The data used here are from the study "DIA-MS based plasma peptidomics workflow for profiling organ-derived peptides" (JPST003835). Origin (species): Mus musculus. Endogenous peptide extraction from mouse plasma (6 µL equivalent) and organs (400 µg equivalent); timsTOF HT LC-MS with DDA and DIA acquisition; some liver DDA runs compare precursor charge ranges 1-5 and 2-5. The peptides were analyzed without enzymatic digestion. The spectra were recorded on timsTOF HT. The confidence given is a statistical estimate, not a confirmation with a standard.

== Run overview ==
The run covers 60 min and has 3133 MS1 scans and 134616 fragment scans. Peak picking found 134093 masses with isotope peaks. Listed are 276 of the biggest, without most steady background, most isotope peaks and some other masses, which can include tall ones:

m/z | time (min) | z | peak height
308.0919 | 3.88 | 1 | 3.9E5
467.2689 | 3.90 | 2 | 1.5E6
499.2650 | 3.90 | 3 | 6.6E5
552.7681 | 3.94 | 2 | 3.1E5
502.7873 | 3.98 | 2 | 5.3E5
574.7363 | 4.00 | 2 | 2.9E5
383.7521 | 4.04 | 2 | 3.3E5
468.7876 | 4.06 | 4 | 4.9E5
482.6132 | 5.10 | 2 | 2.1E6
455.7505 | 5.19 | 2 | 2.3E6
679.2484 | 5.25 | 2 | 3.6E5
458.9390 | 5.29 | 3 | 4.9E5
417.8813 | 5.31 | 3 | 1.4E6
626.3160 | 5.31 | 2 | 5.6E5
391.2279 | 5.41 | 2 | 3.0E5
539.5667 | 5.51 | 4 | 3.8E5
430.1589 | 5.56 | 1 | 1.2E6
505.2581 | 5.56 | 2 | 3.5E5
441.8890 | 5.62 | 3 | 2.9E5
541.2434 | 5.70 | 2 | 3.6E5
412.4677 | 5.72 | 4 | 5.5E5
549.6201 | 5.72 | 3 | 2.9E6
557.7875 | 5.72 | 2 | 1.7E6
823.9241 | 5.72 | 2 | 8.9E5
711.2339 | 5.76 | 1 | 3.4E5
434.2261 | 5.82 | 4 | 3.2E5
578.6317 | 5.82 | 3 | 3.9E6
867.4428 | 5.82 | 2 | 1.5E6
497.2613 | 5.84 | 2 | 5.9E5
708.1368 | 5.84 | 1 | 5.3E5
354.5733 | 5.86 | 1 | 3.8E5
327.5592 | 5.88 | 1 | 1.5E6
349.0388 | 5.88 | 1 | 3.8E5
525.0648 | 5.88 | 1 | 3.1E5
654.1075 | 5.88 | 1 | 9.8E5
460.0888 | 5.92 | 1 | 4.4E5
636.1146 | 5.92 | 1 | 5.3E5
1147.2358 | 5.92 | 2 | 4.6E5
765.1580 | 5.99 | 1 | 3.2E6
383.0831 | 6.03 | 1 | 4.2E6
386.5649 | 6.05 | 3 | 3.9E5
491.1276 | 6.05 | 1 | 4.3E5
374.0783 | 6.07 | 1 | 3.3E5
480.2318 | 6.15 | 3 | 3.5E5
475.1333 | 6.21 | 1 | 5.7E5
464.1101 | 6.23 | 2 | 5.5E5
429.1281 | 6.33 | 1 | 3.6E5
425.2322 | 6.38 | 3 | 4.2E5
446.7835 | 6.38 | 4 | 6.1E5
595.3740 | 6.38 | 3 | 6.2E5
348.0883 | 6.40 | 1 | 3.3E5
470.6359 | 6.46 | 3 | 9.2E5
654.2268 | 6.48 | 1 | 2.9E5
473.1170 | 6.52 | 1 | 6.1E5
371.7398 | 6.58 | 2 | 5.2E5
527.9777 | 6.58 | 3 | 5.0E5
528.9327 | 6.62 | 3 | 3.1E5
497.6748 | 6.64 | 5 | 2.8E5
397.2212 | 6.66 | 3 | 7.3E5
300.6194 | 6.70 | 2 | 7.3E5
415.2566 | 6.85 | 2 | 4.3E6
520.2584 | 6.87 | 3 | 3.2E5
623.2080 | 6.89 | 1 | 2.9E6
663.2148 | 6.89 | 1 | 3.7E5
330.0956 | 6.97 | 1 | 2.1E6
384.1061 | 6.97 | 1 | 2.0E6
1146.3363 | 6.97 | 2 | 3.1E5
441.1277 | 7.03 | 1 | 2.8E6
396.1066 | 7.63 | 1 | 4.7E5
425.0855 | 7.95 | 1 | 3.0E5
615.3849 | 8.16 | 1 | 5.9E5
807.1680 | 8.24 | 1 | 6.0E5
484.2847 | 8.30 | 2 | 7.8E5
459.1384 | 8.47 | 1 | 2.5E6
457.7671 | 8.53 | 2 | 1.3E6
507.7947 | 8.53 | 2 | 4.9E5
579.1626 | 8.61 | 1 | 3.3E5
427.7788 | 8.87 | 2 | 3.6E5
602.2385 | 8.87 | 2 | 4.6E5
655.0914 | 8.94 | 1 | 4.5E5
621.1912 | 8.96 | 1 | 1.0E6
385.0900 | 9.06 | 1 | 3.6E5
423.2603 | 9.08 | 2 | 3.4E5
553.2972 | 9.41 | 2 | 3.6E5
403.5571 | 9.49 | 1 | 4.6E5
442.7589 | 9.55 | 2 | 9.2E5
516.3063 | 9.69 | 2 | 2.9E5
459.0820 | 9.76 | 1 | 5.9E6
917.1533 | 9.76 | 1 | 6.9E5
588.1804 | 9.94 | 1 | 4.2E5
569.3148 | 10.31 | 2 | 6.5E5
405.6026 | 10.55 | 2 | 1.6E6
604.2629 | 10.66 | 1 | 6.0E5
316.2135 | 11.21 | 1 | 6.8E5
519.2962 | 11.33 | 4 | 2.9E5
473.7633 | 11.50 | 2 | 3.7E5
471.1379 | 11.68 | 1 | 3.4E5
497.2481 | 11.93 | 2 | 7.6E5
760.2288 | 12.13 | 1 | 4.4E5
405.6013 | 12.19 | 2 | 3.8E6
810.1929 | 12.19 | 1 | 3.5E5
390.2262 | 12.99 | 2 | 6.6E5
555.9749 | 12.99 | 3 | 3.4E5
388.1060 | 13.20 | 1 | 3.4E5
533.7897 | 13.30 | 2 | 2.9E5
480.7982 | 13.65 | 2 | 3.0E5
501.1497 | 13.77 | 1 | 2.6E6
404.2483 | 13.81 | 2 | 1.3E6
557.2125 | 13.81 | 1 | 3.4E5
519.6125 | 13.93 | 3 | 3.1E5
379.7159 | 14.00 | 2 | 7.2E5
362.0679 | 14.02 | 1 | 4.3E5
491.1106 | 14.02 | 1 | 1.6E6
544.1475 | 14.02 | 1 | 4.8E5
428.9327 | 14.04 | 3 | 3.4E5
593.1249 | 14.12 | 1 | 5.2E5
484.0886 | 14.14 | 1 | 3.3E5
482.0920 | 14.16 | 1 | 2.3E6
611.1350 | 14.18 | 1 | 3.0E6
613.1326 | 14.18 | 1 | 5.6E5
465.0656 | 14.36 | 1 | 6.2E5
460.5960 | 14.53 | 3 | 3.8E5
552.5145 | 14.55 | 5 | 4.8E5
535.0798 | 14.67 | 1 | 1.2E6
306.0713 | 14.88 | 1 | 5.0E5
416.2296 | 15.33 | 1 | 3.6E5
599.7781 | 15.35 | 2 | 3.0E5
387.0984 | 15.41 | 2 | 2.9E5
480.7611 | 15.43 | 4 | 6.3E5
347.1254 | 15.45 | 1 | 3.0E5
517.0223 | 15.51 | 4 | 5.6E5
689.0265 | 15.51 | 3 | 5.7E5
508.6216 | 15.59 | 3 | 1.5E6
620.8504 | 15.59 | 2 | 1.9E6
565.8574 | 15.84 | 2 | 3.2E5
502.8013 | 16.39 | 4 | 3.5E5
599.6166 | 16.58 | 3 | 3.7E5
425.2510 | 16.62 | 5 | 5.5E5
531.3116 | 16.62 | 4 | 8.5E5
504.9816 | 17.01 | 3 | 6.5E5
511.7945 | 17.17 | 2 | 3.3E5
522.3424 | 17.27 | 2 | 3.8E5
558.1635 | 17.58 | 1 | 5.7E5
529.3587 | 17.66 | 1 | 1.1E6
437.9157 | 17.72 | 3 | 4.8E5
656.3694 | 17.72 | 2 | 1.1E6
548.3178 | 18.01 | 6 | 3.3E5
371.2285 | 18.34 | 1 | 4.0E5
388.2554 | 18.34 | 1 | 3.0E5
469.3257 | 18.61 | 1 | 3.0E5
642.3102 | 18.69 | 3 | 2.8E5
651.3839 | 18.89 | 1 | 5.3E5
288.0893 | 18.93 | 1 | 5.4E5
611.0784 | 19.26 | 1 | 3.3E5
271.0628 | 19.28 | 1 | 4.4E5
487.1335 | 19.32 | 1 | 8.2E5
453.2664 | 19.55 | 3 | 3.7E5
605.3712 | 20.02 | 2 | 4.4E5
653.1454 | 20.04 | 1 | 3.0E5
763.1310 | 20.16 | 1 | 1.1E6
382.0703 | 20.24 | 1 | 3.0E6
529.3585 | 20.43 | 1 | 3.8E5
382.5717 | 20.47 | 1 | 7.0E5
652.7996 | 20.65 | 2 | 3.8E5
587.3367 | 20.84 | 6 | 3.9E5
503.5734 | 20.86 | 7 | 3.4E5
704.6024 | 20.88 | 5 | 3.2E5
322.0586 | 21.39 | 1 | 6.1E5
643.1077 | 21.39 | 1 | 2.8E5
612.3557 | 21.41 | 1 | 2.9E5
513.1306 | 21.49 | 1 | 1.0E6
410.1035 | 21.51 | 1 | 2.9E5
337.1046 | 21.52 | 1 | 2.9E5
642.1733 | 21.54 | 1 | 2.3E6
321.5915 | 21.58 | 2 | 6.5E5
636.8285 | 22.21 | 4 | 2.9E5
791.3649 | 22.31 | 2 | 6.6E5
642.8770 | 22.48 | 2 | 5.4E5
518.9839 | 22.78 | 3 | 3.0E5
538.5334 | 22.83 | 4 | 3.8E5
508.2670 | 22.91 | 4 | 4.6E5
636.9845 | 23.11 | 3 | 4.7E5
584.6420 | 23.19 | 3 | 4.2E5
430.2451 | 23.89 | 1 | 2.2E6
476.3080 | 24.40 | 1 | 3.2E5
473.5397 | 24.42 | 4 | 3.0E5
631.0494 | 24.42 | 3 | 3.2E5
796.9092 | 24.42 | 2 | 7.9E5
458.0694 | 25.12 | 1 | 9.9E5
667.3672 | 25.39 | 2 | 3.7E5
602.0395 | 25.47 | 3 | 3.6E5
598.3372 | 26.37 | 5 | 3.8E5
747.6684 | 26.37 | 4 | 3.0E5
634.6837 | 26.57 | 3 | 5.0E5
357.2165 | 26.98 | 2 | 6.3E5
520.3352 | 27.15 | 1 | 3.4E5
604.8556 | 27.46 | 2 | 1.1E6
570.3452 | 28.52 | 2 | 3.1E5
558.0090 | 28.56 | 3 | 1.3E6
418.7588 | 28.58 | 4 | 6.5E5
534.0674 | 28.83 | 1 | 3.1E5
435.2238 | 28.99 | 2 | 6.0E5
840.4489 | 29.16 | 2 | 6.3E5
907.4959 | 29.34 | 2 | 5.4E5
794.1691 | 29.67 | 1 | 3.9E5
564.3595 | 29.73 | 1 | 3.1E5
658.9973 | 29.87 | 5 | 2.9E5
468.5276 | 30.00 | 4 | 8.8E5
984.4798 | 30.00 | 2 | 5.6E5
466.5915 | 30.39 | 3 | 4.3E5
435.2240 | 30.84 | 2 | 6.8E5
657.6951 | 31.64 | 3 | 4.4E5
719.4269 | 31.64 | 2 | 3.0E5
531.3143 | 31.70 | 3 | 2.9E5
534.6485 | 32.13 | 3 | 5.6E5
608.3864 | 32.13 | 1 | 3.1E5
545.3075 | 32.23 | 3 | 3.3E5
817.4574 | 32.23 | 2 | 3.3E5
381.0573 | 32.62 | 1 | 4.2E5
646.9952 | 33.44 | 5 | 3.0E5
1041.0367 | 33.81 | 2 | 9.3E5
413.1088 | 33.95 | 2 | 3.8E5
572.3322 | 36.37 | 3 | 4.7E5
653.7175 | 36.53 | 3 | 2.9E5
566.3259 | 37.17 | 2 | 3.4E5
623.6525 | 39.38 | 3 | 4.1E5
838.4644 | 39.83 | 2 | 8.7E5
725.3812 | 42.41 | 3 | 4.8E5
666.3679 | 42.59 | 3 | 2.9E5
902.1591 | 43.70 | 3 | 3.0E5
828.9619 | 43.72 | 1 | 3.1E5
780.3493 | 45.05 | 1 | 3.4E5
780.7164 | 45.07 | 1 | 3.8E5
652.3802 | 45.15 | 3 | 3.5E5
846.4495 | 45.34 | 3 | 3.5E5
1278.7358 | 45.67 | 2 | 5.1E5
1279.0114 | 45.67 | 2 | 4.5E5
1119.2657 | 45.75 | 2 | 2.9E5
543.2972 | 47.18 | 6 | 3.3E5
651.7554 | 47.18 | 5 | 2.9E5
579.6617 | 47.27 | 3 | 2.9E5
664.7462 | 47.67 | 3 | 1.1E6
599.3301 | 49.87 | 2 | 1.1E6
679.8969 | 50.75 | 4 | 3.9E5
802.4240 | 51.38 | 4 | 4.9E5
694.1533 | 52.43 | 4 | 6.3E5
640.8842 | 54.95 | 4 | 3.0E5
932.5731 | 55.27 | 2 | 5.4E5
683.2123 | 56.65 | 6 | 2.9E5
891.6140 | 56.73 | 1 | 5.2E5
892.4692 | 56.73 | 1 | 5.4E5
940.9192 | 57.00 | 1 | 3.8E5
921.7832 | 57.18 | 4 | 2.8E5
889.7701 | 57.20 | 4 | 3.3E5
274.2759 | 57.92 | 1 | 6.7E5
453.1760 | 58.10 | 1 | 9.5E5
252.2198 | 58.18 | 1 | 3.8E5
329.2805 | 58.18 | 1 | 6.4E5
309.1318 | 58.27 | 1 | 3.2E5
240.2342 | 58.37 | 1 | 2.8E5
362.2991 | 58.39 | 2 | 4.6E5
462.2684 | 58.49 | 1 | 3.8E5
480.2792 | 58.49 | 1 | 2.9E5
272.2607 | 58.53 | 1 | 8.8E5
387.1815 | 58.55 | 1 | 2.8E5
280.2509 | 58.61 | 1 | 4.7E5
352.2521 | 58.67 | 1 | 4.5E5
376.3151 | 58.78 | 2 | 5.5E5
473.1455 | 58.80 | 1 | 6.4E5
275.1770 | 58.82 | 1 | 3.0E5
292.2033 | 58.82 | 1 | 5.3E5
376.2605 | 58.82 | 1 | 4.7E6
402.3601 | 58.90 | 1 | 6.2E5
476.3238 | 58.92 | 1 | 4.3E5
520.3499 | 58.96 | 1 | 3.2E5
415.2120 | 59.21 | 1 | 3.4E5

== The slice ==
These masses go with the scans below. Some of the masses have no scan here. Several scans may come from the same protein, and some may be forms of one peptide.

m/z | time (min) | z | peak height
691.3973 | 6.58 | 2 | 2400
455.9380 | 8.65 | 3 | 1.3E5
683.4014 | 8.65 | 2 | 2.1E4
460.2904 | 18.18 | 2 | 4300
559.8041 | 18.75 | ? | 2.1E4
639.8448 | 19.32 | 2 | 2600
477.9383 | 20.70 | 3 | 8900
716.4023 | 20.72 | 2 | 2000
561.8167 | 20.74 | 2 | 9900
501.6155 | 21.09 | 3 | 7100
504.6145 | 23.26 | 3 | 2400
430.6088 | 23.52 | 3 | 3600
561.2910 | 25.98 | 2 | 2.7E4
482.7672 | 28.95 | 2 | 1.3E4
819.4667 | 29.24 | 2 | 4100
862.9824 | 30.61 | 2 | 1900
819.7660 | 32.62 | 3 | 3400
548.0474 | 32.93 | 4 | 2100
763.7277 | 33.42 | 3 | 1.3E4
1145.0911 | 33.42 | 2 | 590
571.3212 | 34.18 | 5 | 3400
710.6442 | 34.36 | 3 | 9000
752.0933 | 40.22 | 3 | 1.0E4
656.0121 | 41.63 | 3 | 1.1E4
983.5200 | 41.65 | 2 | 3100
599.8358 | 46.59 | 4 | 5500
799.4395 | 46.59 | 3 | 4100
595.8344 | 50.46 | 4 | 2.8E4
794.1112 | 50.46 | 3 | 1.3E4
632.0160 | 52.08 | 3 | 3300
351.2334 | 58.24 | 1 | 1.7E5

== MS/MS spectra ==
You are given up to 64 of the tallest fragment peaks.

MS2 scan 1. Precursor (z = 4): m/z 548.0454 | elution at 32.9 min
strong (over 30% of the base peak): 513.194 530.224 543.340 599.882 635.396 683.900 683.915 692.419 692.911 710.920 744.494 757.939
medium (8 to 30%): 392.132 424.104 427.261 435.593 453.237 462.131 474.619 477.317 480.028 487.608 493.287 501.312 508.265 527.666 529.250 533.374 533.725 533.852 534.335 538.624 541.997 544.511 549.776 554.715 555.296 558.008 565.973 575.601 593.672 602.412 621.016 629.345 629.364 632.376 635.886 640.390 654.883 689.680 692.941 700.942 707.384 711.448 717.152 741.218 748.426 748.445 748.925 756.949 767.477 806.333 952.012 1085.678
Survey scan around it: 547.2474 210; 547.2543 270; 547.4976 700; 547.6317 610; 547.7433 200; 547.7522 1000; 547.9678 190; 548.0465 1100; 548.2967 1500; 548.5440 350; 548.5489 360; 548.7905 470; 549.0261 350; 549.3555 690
Labelled peaks:
  744.494 y6+
  1085.678 y9+
  543.340 y9++
  599.882 y10++
  635.396 y11++
  692.419 y12++
  756.949 y13++
  952.012 y16++
  530.224 b5+
  806.333 b7+
  477.317 y8-H2O++
  534.335 y9-H2O++
  683.900 y12-NH3++
  748.426 y13-NH3++
  513.194 b5-NH3+
  748.925 y13-NH3++ iso1
ID: ASQQDFENALNQVKLLKKD, 90%
Protein: Enoyl-CoA delta isomerase 2 (Eci2, Q9WUR2)

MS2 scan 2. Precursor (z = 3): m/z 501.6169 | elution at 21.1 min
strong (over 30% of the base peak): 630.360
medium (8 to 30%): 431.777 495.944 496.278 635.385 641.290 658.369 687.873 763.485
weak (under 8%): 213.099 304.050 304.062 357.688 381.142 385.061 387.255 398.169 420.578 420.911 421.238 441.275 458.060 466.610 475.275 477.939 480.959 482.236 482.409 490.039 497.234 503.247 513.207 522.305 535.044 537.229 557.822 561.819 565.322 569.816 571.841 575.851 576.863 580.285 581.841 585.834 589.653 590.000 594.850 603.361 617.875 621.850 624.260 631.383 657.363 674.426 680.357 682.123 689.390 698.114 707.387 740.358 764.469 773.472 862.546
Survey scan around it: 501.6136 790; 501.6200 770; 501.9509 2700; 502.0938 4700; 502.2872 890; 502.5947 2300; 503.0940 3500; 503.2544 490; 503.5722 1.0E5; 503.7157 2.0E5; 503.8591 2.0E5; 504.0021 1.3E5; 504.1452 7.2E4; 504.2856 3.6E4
Labelled peaks:
  522.305 y4+
  635.385 y5+
  763.485 y6+
  862.546 y7+
  431.777 y7++
  630.360 y11++
  420.578 y11+++
  687.873 y12++
  641.290 b6+
  740.358 b7+
  621.850 y11-NH3++
  624.260 b6-NH3+
  495.944 p-NH3+++
  398.169 internal-PGNE
  497.234 internal-PGNEV
  420.911 y11+++ iso1
  496.278 p-NH3+++ iso1
ID: KDPGNEVKLRLYA, 99%
Protein: Enoyl-CoA delta isomerase 2 (Eci2, Q9WUR2)

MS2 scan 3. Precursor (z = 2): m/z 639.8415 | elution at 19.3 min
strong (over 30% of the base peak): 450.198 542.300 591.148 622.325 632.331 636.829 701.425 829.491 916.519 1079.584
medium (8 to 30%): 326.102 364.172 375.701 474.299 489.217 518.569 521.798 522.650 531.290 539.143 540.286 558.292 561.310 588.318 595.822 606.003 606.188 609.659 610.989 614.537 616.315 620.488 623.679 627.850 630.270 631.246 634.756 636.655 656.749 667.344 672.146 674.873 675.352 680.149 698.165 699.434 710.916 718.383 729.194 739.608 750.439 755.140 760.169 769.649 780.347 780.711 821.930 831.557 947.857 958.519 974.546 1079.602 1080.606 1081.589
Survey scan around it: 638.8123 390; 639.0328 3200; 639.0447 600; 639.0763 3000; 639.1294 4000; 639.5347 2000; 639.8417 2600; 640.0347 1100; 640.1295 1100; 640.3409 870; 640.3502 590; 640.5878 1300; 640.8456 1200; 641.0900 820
Labelled peaks:
  474.299 y4+
  701.425 y6+
  829.491 y8+
  916.519 y9+
  1079.584 y10+
  540.286 y10++
  450.198 b4+
  531.290 y10-H2O++
  595.822 y11-NH3++
  489.217 b5-H2O+
ID: AQYSGAQVRVLS, 90%
Protein: Elongation factor 1-gamma (Eef1g, Q9D8N0)

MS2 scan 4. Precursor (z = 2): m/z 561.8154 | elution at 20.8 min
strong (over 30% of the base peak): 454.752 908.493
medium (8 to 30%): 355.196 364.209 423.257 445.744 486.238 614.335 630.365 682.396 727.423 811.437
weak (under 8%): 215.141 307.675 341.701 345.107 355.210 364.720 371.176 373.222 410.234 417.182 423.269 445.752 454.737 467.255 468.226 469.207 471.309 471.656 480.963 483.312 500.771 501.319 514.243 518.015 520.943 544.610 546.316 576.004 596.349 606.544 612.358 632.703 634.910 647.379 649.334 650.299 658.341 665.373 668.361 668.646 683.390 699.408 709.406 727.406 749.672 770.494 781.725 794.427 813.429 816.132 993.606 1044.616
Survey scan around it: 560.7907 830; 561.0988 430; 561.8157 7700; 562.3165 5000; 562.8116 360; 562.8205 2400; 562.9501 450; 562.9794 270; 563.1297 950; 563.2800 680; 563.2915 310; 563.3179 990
Labelled peaks:
  423.257 y3+
  682.396 y5+
  341.701 y5++
  811.437 y6+
  908.493 y7+
  454.752 y7++
  215.141 b2+
  665.373 y5-NH3+
  445.744 y7-H2O++
  355.196 internal-PEK
  486.238 internal-PEKM
  501.319 internal-KMKL
  614.335 internal-PEKMK
ID: TIPEKMKLY, 90%
Protein: Glutathione S-transferase Mu 1 (Gstm1, P10649)

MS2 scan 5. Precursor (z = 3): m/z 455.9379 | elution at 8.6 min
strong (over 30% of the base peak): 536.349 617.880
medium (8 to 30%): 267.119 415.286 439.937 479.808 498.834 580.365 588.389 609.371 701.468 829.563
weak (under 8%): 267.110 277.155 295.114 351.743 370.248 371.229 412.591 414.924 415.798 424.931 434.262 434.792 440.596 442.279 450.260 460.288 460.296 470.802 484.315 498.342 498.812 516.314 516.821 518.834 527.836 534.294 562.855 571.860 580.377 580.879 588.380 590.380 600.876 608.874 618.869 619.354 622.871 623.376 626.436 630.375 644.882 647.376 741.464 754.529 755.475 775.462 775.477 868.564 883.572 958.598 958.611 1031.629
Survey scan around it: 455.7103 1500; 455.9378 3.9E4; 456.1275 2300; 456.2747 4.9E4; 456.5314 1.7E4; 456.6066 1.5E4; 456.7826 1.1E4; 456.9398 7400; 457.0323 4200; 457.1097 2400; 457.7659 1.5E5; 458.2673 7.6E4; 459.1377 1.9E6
Labelled peaks:
  460.288 y4+
  588.380 y5+
  701.468 y6+
  829.563 y7+
  415.286 y7++
  958.598 y8+
  479.808 y8++
  536.349 y9++
  617.880 y10++
  295.114 b2+
  442.279 y4-H2O+
  470.802 y8-H2O++
  527.836 y9-NH3++
  608.874 y10-H2O++
  609.371 y10-NH3++
  267.119 a2+
  450.260 p-NH3+++
  277.155 internal-YL
  370.248 internal-LKQ
  371.229 internal-LEK
  484.315 internal-LEKL
  498.342 internal-KLKQ
  534.294 internal-YLEK
ID: MYLEKLKQKKG, 99%
Protein: Enoyl-CoA delta isomerase 1, mitochondrial (Eci1, P42125)

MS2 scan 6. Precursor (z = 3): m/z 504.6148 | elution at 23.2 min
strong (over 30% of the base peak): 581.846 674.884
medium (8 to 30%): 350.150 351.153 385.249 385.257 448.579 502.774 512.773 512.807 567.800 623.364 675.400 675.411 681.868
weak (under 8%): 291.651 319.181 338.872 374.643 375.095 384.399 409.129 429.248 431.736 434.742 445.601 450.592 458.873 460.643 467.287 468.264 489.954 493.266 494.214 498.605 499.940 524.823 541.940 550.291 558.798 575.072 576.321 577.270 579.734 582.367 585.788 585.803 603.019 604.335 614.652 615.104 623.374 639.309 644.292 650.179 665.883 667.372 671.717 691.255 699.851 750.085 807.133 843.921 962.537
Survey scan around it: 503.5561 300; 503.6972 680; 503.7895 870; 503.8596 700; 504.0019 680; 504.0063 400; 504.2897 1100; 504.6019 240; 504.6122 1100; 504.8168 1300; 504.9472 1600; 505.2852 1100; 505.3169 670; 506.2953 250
Labelled peaks:
  385.257 y3+
  623.364 y5+
  524.823 y9++
  581.846 y10++
  674.884 y11++
  350.150 b2+
  665.883 y11-H2O++
  498.605 p-H2O+++
ID: YWNVRGLTHPIR, 90%
Protein: Glutathione S-transferase Mu 1 (Gstm1, P10649)

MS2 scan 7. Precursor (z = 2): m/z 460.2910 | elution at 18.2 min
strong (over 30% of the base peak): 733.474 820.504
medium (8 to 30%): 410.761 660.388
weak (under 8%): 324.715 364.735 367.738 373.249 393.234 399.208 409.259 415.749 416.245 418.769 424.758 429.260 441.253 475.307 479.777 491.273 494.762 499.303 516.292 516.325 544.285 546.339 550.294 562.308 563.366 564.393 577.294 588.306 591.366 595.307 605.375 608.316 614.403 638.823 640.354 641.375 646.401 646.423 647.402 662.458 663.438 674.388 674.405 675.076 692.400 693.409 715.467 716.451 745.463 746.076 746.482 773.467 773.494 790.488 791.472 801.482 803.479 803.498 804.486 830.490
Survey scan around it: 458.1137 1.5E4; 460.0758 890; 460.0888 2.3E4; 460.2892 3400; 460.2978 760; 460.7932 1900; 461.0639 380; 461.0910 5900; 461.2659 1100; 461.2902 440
Labelled peaks:
  563.366 y4+
  733.474 y6+
  820.504 y7+
  410.761 y7++
  660.388 b6+
  773.467 b7+
  546.339 y4-NH3+
  716.451 y6-NH3+
  803.479 y7-NH3+
  804.486 y7-NH3+ iso1
ID: VSAVRFLK, 99%
Protein: Carnitine O-palmitoyltransferase 2, mitochondrial (Cpt2, P52825)

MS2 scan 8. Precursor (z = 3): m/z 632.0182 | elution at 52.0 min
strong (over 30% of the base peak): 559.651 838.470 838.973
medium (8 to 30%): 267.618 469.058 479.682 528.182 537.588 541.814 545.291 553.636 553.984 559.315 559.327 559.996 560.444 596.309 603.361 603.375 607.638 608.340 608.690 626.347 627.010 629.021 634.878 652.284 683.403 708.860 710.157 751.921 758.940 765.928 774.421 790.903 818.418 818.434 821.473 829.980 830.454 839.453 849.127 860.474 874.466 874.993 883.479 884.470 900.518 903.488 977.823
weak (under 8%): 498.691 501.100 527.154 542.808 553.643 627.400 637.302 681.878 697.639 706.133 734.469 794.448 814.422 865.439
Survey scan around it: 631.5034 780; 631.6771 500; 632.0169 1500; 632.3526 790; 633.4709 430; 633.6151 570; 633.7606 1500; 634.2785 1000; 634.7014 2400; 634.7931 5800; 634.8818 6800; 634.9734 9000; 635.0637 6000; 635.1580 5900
Labelled peaks:
  838.470 y14++
  559.315 y14+++
  608.340 y15+++
  814.422 b7+
  874.466 b15++
  903.488 y15-NH3++
  626.347 p-NH3+++
  559.651 y14+++ iso1
  838.973 y14++ iso1
ID: AFPNLRDFLARFEGLK, 60%
Protein: Glutathione S-transferase Mu 1 (Gstm1, P10649) (or a close relative), if the peptide is right

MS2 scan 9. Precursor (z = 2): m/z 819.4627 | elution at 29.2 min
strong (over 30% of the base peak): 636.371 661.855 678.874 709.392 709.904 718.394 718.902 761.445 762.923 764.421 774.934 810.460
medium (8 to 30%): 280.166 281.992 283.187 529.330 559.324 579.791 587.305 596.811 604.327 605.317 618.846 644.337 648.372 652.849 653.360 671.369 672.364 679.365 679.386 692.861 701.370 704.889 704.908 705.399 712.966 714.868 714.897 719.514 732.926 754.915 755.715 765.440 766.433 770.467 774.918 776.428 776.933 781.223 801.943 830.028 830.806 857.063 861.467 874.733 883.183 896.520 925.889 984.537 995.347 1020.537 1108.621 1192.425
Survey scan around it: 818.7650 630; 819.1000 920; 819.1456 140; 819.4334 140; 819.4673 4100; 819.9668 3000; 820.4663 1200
Labelled peaks:
  678.874 y13++
  762.923 y15++
  636.371 b7+
  764.421 b8+
  1020.537 b10+
  661.855 b13++
  718.394 b14++
  774.934 b15++
  984.537 y9-H2O+
  705.399 y14-H2O++
  652.849 b13-H2O++
  709.392 b14-H2O++
  766.433 b15-NH3++
  810.460 p-H2O++
  718.902 b14++ iso1
ID: LPAPASVQQQSKSLLA, 99%
Protein: E3 ubiquitin-protein ligase UBR4 (Ubr4, A2AN08)

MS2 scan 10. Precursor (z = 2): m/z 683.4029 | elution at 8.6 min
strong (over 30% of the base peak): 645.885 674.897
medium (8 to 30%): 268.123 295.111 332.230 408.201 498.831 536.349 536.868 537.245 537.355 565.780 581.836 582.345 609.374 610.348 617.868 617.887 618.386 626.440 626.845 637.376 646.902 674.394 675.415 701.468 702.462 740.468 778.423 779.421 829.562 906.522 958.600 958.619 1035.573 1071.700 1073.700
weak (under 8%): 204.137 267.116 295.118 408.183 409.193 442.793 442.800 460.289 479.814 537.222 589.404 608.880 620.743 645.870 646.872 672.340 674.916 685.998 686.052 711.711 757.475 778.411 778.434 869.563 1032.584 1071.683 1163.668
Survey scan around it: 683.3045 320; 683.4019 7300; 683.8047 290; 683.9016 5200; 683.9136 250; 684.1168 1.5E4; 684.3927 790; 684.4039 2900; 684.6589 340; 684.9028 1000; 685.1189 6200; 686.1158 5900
Same neutral mass as scan 5, in a different charge state and at about the same time. Recurring here: scan 5's b2+, y4+, y6+, y7+, y8+, y8++, y9++ and y10++.
Labelled peaks:
  204.137 y2+
  332.230 y3+
  460.289 y4+
  701.468 y6+
  829.562 y7+
  958.600 y8+
  479.814 y8++
  1071.683 y9+
  536.349 y9++
  617.887 y10++
  295.111 b2+
  408.201 b3+
  537.245 b4+
  778.411 b6+
  906.522 b7+
  581.836 b9++
  645.885 b10++
  608.880 y10-H2O++
  609.374 y10-NH3++
  637.376 b10-NH3++
  267.116 a2+
  674.394 p-H2O++
  674.897 p-NH3++
  618.386 y10++ iso1
ID: MYLEKLKQKKG, 99%
Protein: Enoyl-CoA delta isomerase 1, mitochondrial (Eci1, P42125)

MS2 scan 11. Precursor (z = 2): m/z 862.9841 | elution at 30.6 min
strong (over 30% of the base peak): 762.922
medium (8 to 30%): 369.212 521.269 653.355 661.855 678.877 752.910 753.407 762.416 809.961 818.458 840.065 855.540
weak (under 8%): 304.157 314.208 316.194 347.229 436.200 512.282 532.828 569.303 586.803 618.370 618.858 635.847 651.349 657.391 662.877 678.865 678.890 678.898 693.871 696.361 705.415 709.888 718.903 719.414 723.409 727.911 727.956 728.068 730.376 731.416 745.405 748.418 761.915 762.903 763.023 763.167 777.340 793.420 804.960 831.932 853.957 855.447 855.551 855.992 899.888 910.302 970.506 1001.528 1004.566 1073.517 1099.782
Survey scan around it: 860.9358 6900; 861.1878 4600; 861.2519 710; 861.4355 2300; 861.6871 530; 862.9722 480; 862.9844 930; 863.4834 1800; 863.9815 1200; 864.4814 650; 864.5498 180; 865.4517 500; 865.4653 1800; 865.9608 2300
Against scan 9, the neutral mass is about 87.04 Da heavier. The peaks in common include scan 9's y13++ and y15++. Moved by the same mass, divided by the ion's charge: that scan's b7+ to 723.409 (b8+ here), b14++ to 761.915 (b15++ here), b15++ to 818.458 (b16++ here).
Labelled peaks:
  678.877 y13++
  762.922 y15++
  369.212 b4+
  723.409 b8+
  661.855 b13++
  761.915 b15++
  818.458 b16++
  696.361 b14-H2O++
  752.910 b15-H2O++
  753.407 b15-NH3++
  314.208 internal-SLL
ID: SLPAPASVQQQSKSLLA, 90%
Protein: E3 ubiquitin-protein ligase UBR4 (Ubr4, A2AN08)

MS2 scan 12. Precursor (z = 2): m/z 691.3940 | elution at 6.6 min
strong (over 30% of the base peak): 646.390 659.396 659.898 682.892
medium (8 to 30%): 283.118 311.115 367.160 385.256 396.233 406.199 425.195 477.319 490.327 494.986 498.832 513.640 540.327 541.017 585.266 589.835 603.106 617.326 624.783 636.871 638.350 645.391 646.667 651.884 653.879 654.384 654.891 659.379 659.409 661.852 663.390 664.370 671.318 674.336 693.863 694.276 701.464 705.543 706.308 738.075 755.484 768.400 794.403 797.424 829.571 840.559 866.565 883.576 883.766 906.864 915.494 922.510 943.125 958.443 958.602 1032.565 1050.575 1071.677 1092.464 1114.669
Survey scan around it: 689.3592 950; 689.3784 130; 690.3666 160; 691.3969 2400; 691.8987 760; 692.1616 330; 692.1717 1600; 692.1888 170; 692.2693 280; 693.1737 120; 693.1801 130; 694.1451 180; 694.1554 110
Against scan 5, this peptide measures about 15.98 Da heavier. Recurring here: scan 5's y6+, y7+ and y8+.
Labelled peaks:
  701.464 y6+
  829.571 y7+
  958.602 y8+
  1071.677 y9+
  794.403 b6+
  922.510 b7+
  1050.575 b8+
  589.835 b9++
  653.879 b10++
  617.326 b5-CH4SO+
  1032.565 b8-H2O+
  659.396 p-CH4SO++
  682.892 p-NH3++
  654.384 b10++ iso1
  654.891 b10++ iso2
  659.898 p-CH4SO++ iso1
ID: M(+15.99)YLEKLKQKKG, 90%
Protein: Enoyl-CoA delta isomerase 1, mitochondrial (Eci1, P42125)

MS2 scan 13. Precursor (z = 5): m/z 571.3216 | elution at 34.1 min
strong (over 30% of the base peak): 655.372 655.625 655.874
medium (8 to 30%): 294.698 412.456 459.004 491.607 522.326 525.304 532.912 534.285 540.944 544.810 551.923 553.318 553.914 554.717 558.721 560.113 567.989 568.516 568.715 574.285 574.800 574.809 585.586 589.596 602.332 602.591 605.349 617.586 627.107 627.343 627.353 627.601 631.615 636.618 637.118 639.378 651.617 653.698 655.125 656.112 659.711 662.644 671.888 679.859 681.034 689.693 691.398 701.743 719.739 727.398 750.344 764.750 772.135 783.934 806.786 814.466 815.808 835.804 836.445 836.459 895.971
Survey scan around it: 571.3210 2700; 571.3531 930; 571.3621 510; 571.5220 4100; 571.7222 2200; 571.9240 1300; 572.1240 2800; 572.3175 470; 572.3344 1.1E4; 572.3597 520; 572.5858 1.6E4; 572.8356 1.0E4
Labelled peaks:
  294.698 y5++
  691.398 y11++
  806.786 y20+++
  835.804 y21+++
  553.914 y23^5
  602.332 b11-H2O++
  727.398 b13-H2O++
ID: SFISKDSIQKSLHM(+15.99)YLEKLKQKKG, 55% or AAGKQLEKNQLEKIQKETALLQELE, 5%
Protein: Enoyl-CoA delta isomerase 1, mitochondrial (Eci1, P42125), if the peptide is right

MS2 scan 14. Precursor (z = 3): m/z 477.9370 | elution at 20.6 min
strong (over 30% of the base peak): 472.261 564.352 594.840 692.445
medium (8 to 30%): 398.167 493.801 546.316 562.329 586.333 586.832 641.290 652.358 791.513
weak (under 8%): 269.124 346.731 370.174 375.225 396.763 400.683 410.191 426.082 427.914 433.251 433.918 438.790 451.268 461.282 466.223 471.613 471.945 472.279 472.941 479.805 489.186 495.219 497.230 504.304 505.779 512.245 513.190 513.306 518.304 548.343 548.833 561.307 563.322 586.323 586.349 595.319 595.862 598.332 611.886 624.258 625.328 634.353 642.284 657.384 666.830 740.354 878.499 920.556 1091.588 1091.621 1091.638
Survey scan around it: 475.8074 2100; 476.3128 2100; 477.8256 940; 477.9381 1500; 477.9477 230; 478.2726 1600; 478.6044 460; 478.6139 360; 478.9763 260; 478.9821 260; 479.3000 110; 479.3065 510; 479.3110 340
Relative to scan 2, the neutral mass is about 71.04 Da lighter. Shared peaks include that scan's b6+ and b7+. Shifted by that mass, divided by the ion's charge: that scan's y4+ to 451.268 (y3+ here), y5+ to 564.352 (y4+ here), y6+ to 692.445 (y5+ here), y7+ to 791.513 (y6+ here), y11++ to 594.840 (y10++ here).
Labelled peaks:
  451.268 y3+
  564.352 y4+
  692.445 y5+
  346.731 y5++
  791.513 y6+
  920.556 y7+
  1091.621 y9+
  546.316 y9++
  594.840 y10++
  652.358 y11++
  512.245 b5+
  641.290 b6+
  740.354 b7+
  586.323 y10-NH3++
  495.219 b5-NH3+
  624.258 b6-NH3+
  472.261 p-NH3+++
  269.124 internal-PGN
  398.167 internal-PGNE
  625.328 internal-PGNEVK
ID: KDPGNEVKLRLY, 99%
Protein: Enoyl-CoA delta isomerase 2 (Eci2, Q9WUR2)

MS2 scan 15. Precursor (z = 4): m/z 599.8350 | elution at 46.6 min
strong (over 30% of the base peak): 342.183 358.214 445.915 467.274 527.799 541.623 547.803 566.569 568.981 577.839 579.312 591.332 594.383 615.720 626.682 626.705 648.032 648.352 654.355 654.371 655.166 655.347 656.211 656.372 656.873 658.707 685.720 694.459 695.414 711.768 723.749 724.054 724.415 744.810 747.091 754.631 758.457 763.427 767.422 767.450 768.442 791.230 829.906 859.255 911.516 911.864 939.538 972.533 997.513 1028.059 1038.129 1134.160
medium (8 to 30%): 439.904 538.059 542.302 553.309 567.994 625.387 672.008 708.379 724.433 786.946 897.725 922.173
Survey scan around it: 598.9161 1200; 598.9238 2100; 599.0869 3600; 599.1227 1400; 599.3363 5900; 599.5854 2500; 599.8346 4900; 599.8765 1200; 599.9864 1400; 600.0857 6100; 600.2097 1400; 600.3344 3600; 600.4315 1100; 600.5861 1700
Labelled peaks:
  758.457 y6+
  768.442 y13++
  648.032 y16+++
  1028.059 y17++
  685.720 y17+++
  342.183 b3+
  579.312 b15+++
  694.459 y6-CH4SO+
ID: PMILGYWNVRGLTHPIRM(+15.99)LL, 90%
Protein: Glutathione S-transferase Mu 1 (Gstm1, P10649)

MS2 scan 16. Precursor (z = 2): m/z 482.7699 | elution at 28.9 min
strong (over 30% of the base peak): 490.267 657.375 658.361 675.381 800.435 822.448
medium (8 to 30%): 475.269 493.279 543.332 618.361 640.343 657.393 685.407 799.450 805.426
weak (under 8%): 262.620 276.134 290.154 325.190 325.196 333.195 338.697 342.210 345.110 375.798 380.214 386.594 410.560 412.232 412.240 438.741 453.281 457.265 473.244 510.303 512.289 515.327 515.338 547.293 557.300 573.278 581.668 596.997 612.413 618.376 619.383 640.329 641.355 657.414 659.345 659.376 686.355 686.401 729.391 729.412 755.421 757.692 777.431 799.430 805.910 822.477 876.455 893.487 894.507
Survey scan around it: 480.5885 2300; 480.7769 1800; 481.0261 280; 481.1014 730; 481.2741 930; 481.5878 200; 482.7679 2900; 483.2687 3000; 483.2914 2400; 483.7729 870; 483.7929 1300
Labelled peaks:
  490.267 y4+
  618.361 y5+
  675.381 y6+
  822.448 y7+
  893.487 y8+
  290.154 b3+
  475.269 b5+
  685.407 b7+
  799.450 b8+
  473.244 y4-NH3+
  658.361 y6-NH3+
  805.426 y7-NH3+
  876.455 y8-NH3+
  438.741 y8-NH3++
  657.414 a7+
  276.134 internal-AFG
  325.190 internal-PIN
  333.195 internal-FGK
  453.281 internal-KPIN
ID: AAFGKPINF, 99%
Protein: Dihydrolipoyl dehydrogenase, mitochondrial (Dld, O08749)

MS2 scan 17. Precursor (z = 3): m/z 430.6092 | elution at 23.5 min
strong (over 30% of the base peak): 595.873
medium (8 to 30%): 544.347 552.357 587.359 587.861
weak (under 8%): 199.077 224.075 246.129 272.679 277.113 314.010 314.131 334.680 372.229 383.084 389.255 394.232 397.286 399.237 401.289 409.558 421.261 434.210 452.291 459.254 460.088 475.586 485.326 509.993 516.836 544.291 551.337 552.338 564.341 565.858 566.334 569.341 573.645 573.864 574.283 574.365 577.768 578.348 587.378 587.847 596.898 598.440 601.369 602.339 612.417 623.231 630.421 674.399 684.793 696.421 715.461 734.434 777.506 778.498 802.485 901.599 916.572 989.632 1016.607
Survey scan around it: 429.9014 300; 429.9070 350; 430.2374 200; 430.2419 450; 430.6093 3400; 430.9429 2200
Labelled peaks:
  389.255 y3+
  630.421 y5+
  777.506 y6+
  516.836 y8++
  552.357 y9++
  595.873 y10++
  372.229 y3-NH3+
  612.417 y5-H2O+
  916.572 y7-NH3+
  587.359 y10-NH3++
  587.861 y10-NH3++ iso1
ID: VSAVRFLKTLR, 99%
Protein: Carnitine O-palmitoyltransferase 2, mitochondrial (Cpt2, P52825)

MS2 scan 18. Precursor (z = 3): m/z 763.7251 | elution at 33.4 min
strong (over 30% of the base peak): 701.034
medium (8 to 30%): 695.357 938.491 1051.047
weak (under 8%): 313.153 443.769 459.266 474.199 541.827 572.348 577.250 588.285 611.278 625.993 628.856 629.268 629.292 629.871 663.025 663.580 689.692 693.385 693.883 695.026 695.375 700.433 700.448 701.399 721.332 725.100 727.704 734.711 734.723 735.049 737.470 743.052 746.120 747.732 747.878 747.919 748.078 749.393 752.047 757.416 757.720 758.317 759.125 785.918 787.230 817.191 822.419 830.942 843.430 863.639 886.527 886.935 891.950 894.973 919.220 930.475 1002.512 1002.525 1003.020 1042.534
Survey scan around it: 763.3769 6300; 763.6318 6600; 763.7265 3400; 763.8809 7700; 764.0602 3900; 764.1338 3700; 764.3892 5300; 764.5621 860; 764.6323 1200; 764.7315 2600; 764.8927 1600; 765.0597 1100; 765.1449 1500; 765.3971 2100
Labelled peaks:
  459.266 y4+
  572.348 y5+
  700.448 y6+
  886.527 y7+
  443.769 y7++
  541.827 y9++
  628.856 y11++
  693.385 y12++
  757.416 y13++
  830.942 y14++
  894.973 y15++
  938.491 y16++
  1002.525 y17++
  1051.047 y18++
  701.034 y18+++
  734.711 y19+++
  629.292 b6+
  822.419 y14-NH3++
  1042.534 y18-NH3++
  611.278 b6-H2O+
  757.720 p-H2O+++
  313.153 internal-PQS
  693.883 y12++ iso1
  735.049 y19+++ iso1
ID: STPQSQFQESSPVWKLGRLN, 99%
Protein: Methylmalonyl-CoA epimerase, mitochondrial (Mcee, Q9D1I5)

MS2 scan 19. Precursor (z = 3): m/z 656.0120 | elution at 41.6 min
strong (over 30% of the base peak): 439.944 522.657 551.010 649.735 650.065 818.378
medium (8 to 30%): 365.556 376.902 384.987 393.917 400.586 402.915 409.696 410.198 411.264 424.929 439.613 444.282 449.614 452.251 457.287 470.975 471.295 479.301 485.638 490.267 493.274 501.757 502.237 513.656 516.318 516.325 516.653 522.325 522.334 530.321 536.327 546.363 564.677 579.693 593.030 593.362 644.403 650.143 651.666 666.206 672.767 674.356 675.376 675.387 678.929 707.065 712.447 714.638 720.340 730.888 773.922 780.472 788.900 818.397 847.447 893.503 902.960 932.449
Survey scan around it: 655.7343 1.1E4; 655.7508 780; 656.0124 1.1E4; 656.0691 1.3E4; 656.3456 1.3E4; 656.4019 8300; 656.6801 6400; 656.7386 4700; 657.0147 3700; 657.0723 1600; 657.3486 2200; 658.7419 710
Against scan 16, this peptide measures about 1001.49 Da heavier. The peaks in common include scan 16's y4+, y6+ and y8+.
Labelled peaks:
  490.267 y4+
  675.387 y6+
  893.503 y8+
  818.378 b7+
  409.696 b7++
  501.757 b9++
  410.198 b7++ iso1
ID: EAFREANLAAAFGKPINF, 90%
Protein: Dihydrolipoyl dehydrogenase, mitochondrial (Dld, O08749)

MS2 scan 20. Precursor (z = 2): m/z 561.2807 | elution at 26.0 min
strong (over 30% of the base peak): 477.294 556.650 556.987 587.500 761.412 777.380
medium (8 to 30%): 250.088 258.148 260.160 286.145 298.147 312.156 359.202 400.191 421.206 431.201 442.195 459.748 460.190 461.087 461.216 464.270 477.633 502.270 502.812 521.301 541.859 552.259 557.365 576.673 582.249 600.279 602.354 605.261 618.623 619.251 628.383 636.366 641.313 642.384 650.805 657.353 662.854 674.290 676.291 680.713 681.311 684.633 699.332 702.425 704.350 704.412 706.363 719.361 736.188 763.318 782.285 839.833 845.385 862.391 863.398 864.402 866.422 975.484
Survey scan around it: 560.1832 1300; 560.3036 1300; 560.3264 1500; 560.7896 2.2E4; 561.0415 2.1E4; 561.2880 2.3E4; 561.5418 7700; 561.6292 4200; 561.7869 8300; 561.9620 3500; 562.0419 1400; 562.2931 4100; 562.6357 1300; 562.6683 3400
Labelled peaks:
  260.160 y2+
  552.259 y4+
  777.380 y7+
  864.402 y8+
  258.148 b3+
  699.332 b8+
  862.391 b9+
  975.484 b10+
  681.311 b8-H2O+
  863.398 b9+ iso1
ID: SAVSGPAEYLQ, 90%
Protein: Carnitine O-palmitoyltransferase 2, mitochondrial (Cpt2, P52825)

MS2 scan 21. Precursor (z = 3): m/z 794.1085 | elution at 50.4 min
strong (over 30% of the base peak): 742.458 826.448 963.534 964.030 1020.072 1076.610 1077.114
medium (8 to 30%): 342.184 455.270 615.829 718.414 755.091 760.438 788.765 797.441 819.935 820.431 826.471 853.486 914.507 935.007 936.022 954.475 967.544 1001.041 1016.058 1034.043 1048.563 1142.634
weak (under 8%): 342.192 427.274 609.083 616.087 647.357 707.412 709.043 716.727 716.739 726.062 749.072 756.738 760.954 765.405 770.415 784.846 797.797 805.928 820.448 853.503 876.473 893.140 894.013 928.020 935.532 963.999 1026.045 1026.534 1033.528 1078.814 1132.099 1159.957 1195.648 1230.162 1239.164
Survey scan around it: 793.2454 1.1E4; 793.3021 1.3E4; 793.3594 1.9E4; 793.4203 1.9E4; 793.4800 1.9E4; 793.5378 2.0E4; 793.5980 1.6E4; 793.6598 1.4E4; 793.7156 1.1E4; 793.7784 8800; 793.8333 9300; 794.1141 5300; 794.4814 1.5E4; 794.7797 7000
Against scan 15, this peptide measures about 16.01 Da lighter. Recurring here: scan 15's b3+. Moved by the same mass, divided by the ion's charge: scan 15's y6+ to 742.458, y13++ to 760.438, y17++ to 1020.072.
Labelled peaks:
  742.458 y6+
  760.438 y13++
  853.486 y14++
  935.007 y15++
  963.534 y16++
  1020.072 y17++
  1076.610 y18++
  342.184 b3+
  455.270 b4+
  615.829 b10++
  819.935 b14++
  427.274 a4+
  820.431 b14++ iso1
  964.030 y16++ iso1
  1077.114 y18++ iso1
ID: PMILGYWNVRGLTHPIRMLL, 90%
Protein: Glutathione S-transferase Mu 1 (Gstm1, P10649)

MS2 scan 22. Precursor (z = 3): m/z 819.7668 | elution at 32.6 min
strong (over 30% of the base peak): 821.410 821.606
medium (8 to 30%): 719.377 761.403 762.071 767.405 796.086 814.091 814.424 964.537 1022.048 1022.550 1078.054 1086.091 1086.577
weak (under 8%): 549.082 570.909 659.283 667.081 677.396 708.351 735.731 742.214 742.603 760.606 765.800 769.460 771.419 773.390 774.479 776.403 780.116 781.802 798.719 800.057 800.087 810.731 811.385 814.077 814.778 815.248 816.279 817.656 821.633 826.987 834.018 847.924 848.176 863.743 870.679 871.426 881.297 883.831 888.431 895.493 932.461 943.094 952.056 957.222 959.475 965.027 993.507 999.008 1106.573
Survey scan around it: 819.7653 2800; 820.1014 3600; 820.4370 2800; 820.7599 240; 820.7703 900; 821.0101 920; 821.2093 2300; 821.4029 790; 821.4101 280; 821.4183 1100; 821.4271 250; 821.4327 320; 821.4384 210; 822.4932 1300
Labelled peaks:
  677.396 y12++
  769.460 y14++
  964.537 y17++
  1022.048 y18++
  796.086 y21+++
  1086.091 b19++
  659.283 b6-H2O+
  814.091 p-NH3+++
  814.424 p-NH3+++ iso1
ID: ASQQDFENALNQVKLLKKDPGN, 60%
Protein: Enoyl-CoA delta isomerase 2 (Eci2, Q9WUR2), if the peptide is right

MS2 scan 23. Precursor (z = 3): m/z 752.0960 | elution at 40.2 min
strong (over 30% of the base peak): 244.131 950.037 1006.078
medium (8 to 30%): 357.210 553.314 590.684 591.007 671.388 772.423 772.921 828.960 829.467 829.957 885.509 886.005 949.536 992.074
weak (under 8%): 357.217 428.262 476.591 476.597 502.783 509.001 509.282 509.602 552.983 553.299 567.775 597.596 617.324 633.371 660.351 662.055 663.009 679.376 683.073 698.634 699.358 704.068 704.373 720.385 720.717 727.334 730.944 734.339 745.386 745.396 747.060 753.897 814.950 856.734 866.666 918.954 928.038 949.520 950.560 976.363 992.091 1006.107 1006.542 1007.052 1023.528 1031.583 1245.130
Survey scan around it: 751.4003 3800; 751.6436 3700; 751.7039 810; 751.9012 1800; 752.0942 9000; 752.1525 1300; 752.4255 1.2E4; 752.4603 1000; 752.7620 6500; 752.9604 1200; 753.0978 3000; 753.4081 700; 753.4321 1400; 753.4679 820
Labelled peaks:
  244.131 y2+
  357.210 y3+
  502.783 b8++
  679.376 b12++
  772.423 b14++
  828.960 b15++
  885.509 b16++
  949.536 b17++
  1006.078 b18++
  772.921 b14++ iso1
  886.005 b16++ iso1
  950.037 b17++ iso1
ID: RSRNITYLPAGQSVLLQLPQ, 90%
Protein: Prohibitin 1 (Phb1, P67778)

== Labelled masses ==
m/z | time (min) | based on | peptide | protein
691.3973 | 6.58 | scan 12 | M(+15.99)YLEKLKQKKG | Eci1
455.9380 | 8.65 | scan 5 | MYLEKLKQKKG | Eci1
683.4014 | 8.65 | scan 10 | MYLEKLKQKKG | Eci1
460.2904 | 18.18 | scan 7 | VSAVRFLK | Cpt2
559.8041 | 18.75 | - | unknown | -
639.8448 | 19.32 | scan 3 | AQYSGAQVRVLS | Eef1g
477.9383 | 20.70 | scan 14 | KDPGNEVKLRLY | Eci2
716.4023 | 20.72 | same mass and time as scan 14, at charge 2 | KDPGNEVKLRLY | Eci2
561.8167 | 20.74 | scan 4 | TIPEKMKLY | Gstm1
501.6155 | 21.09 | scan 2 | KDPGNEVKLRLYA | Eci2
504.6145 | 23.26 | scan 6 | YWNVRGLTHPIR | Gstm1
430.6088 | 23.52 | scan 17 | VSAVRFLKTLR | Cpt2
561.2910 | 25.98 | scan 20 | SAVSGPAEYLQ | Cpt2
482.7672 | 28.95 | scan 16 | AAFGKPINF | Dld
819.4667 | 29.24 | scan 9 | LPAPASVQQQSKSLLA | Ubr4
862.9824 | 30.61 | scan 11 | SLPAPASVQQQSKSLLA | Ubr4
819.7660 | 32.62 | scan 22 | ASQQDFENALNQVKLLKKDPGN (uncertain) | Eci2, if the peptide is right
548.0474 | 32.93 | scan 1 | ASQQDFENALNQVKLLKKD | Eci2
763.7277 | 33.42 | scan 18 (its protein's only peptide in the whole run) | STPQSQFQESSPVWKLGRLN | Mcee (rests on one peptide)
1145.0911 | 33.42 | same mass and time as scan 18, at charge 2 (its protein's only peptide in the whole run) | STPQSQFQESSPVWKLGRLN | Mcee (rests on one peptide)
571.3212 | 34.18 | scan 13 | SFISKDSIQKSLHM(+15.99)YLEKLKQKKG (uncertain) | Eci1, if the peptide is right
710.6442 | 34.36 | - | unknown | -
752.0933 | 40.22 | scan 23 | RSRNITYLPAGQSVLLQLPQ | Phb1
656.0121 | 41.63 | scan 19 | EAFREANLAAAFGKPINF | Dld
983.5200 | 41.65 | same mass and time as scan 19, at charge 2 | EAFREANLAAAFGKPINF | Dld
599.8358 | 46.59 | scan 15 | PMILGYWNVRGLTHPIRM(+15.99)LL | Gstm1
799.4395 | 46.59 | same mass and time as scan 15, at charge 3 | PMILGYWNVRGLTHPIRM(+15.99)LL | Gstm1
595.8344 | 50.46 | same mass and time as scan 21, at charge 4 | PMILGYWNVRGLTHPIRMLL | Gstm1
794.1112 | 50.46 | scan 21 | PMILGYWNVRGLTHPIRMLL | Gstm1
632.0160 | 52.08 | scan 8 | AFPNLRDFLARFEGLK (uncertain) | Gstm1 (or a close relative), if the peptide is right
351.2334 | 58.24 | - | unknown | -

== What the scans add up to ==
- Scans 1, 2 and 14: 3 peptides of Enoyl-CoA delta isomerase 2 (Eci2, Q9WUR2). These scans cover residues 36-65 of its 391 residues. Scan 22 may belong here too.
- Scans 4, 6, 15 and 21: 3 peptides of Glutathione S-transferase Mu 1 (Gstm1, P10649). These scans cover residues 2-21 and 130-138 of its 218 residues. Scan 8 may belong here too.
- Scans 7, 17 and 20: 3 peptides of Carnitine O-palmitoyltransferase 2, mitochondrial (Cpt2, P52825). These scans cover residues 26-36 and 157-167 of its 658 residues.
- Scans 9 and 11: 2 peptides of E3 ubiquitin-protein ligase UBR4 (Ubr4, A2AN08). These scans cover residues 2512-2528 of its 5180 residues.
- Scans 16 and 19: 2 peptides of Dihydrolipoyl dehydrogenase, mitochondrial (Dld, O08749). These scans cover residues 492-509 of its 509 residues.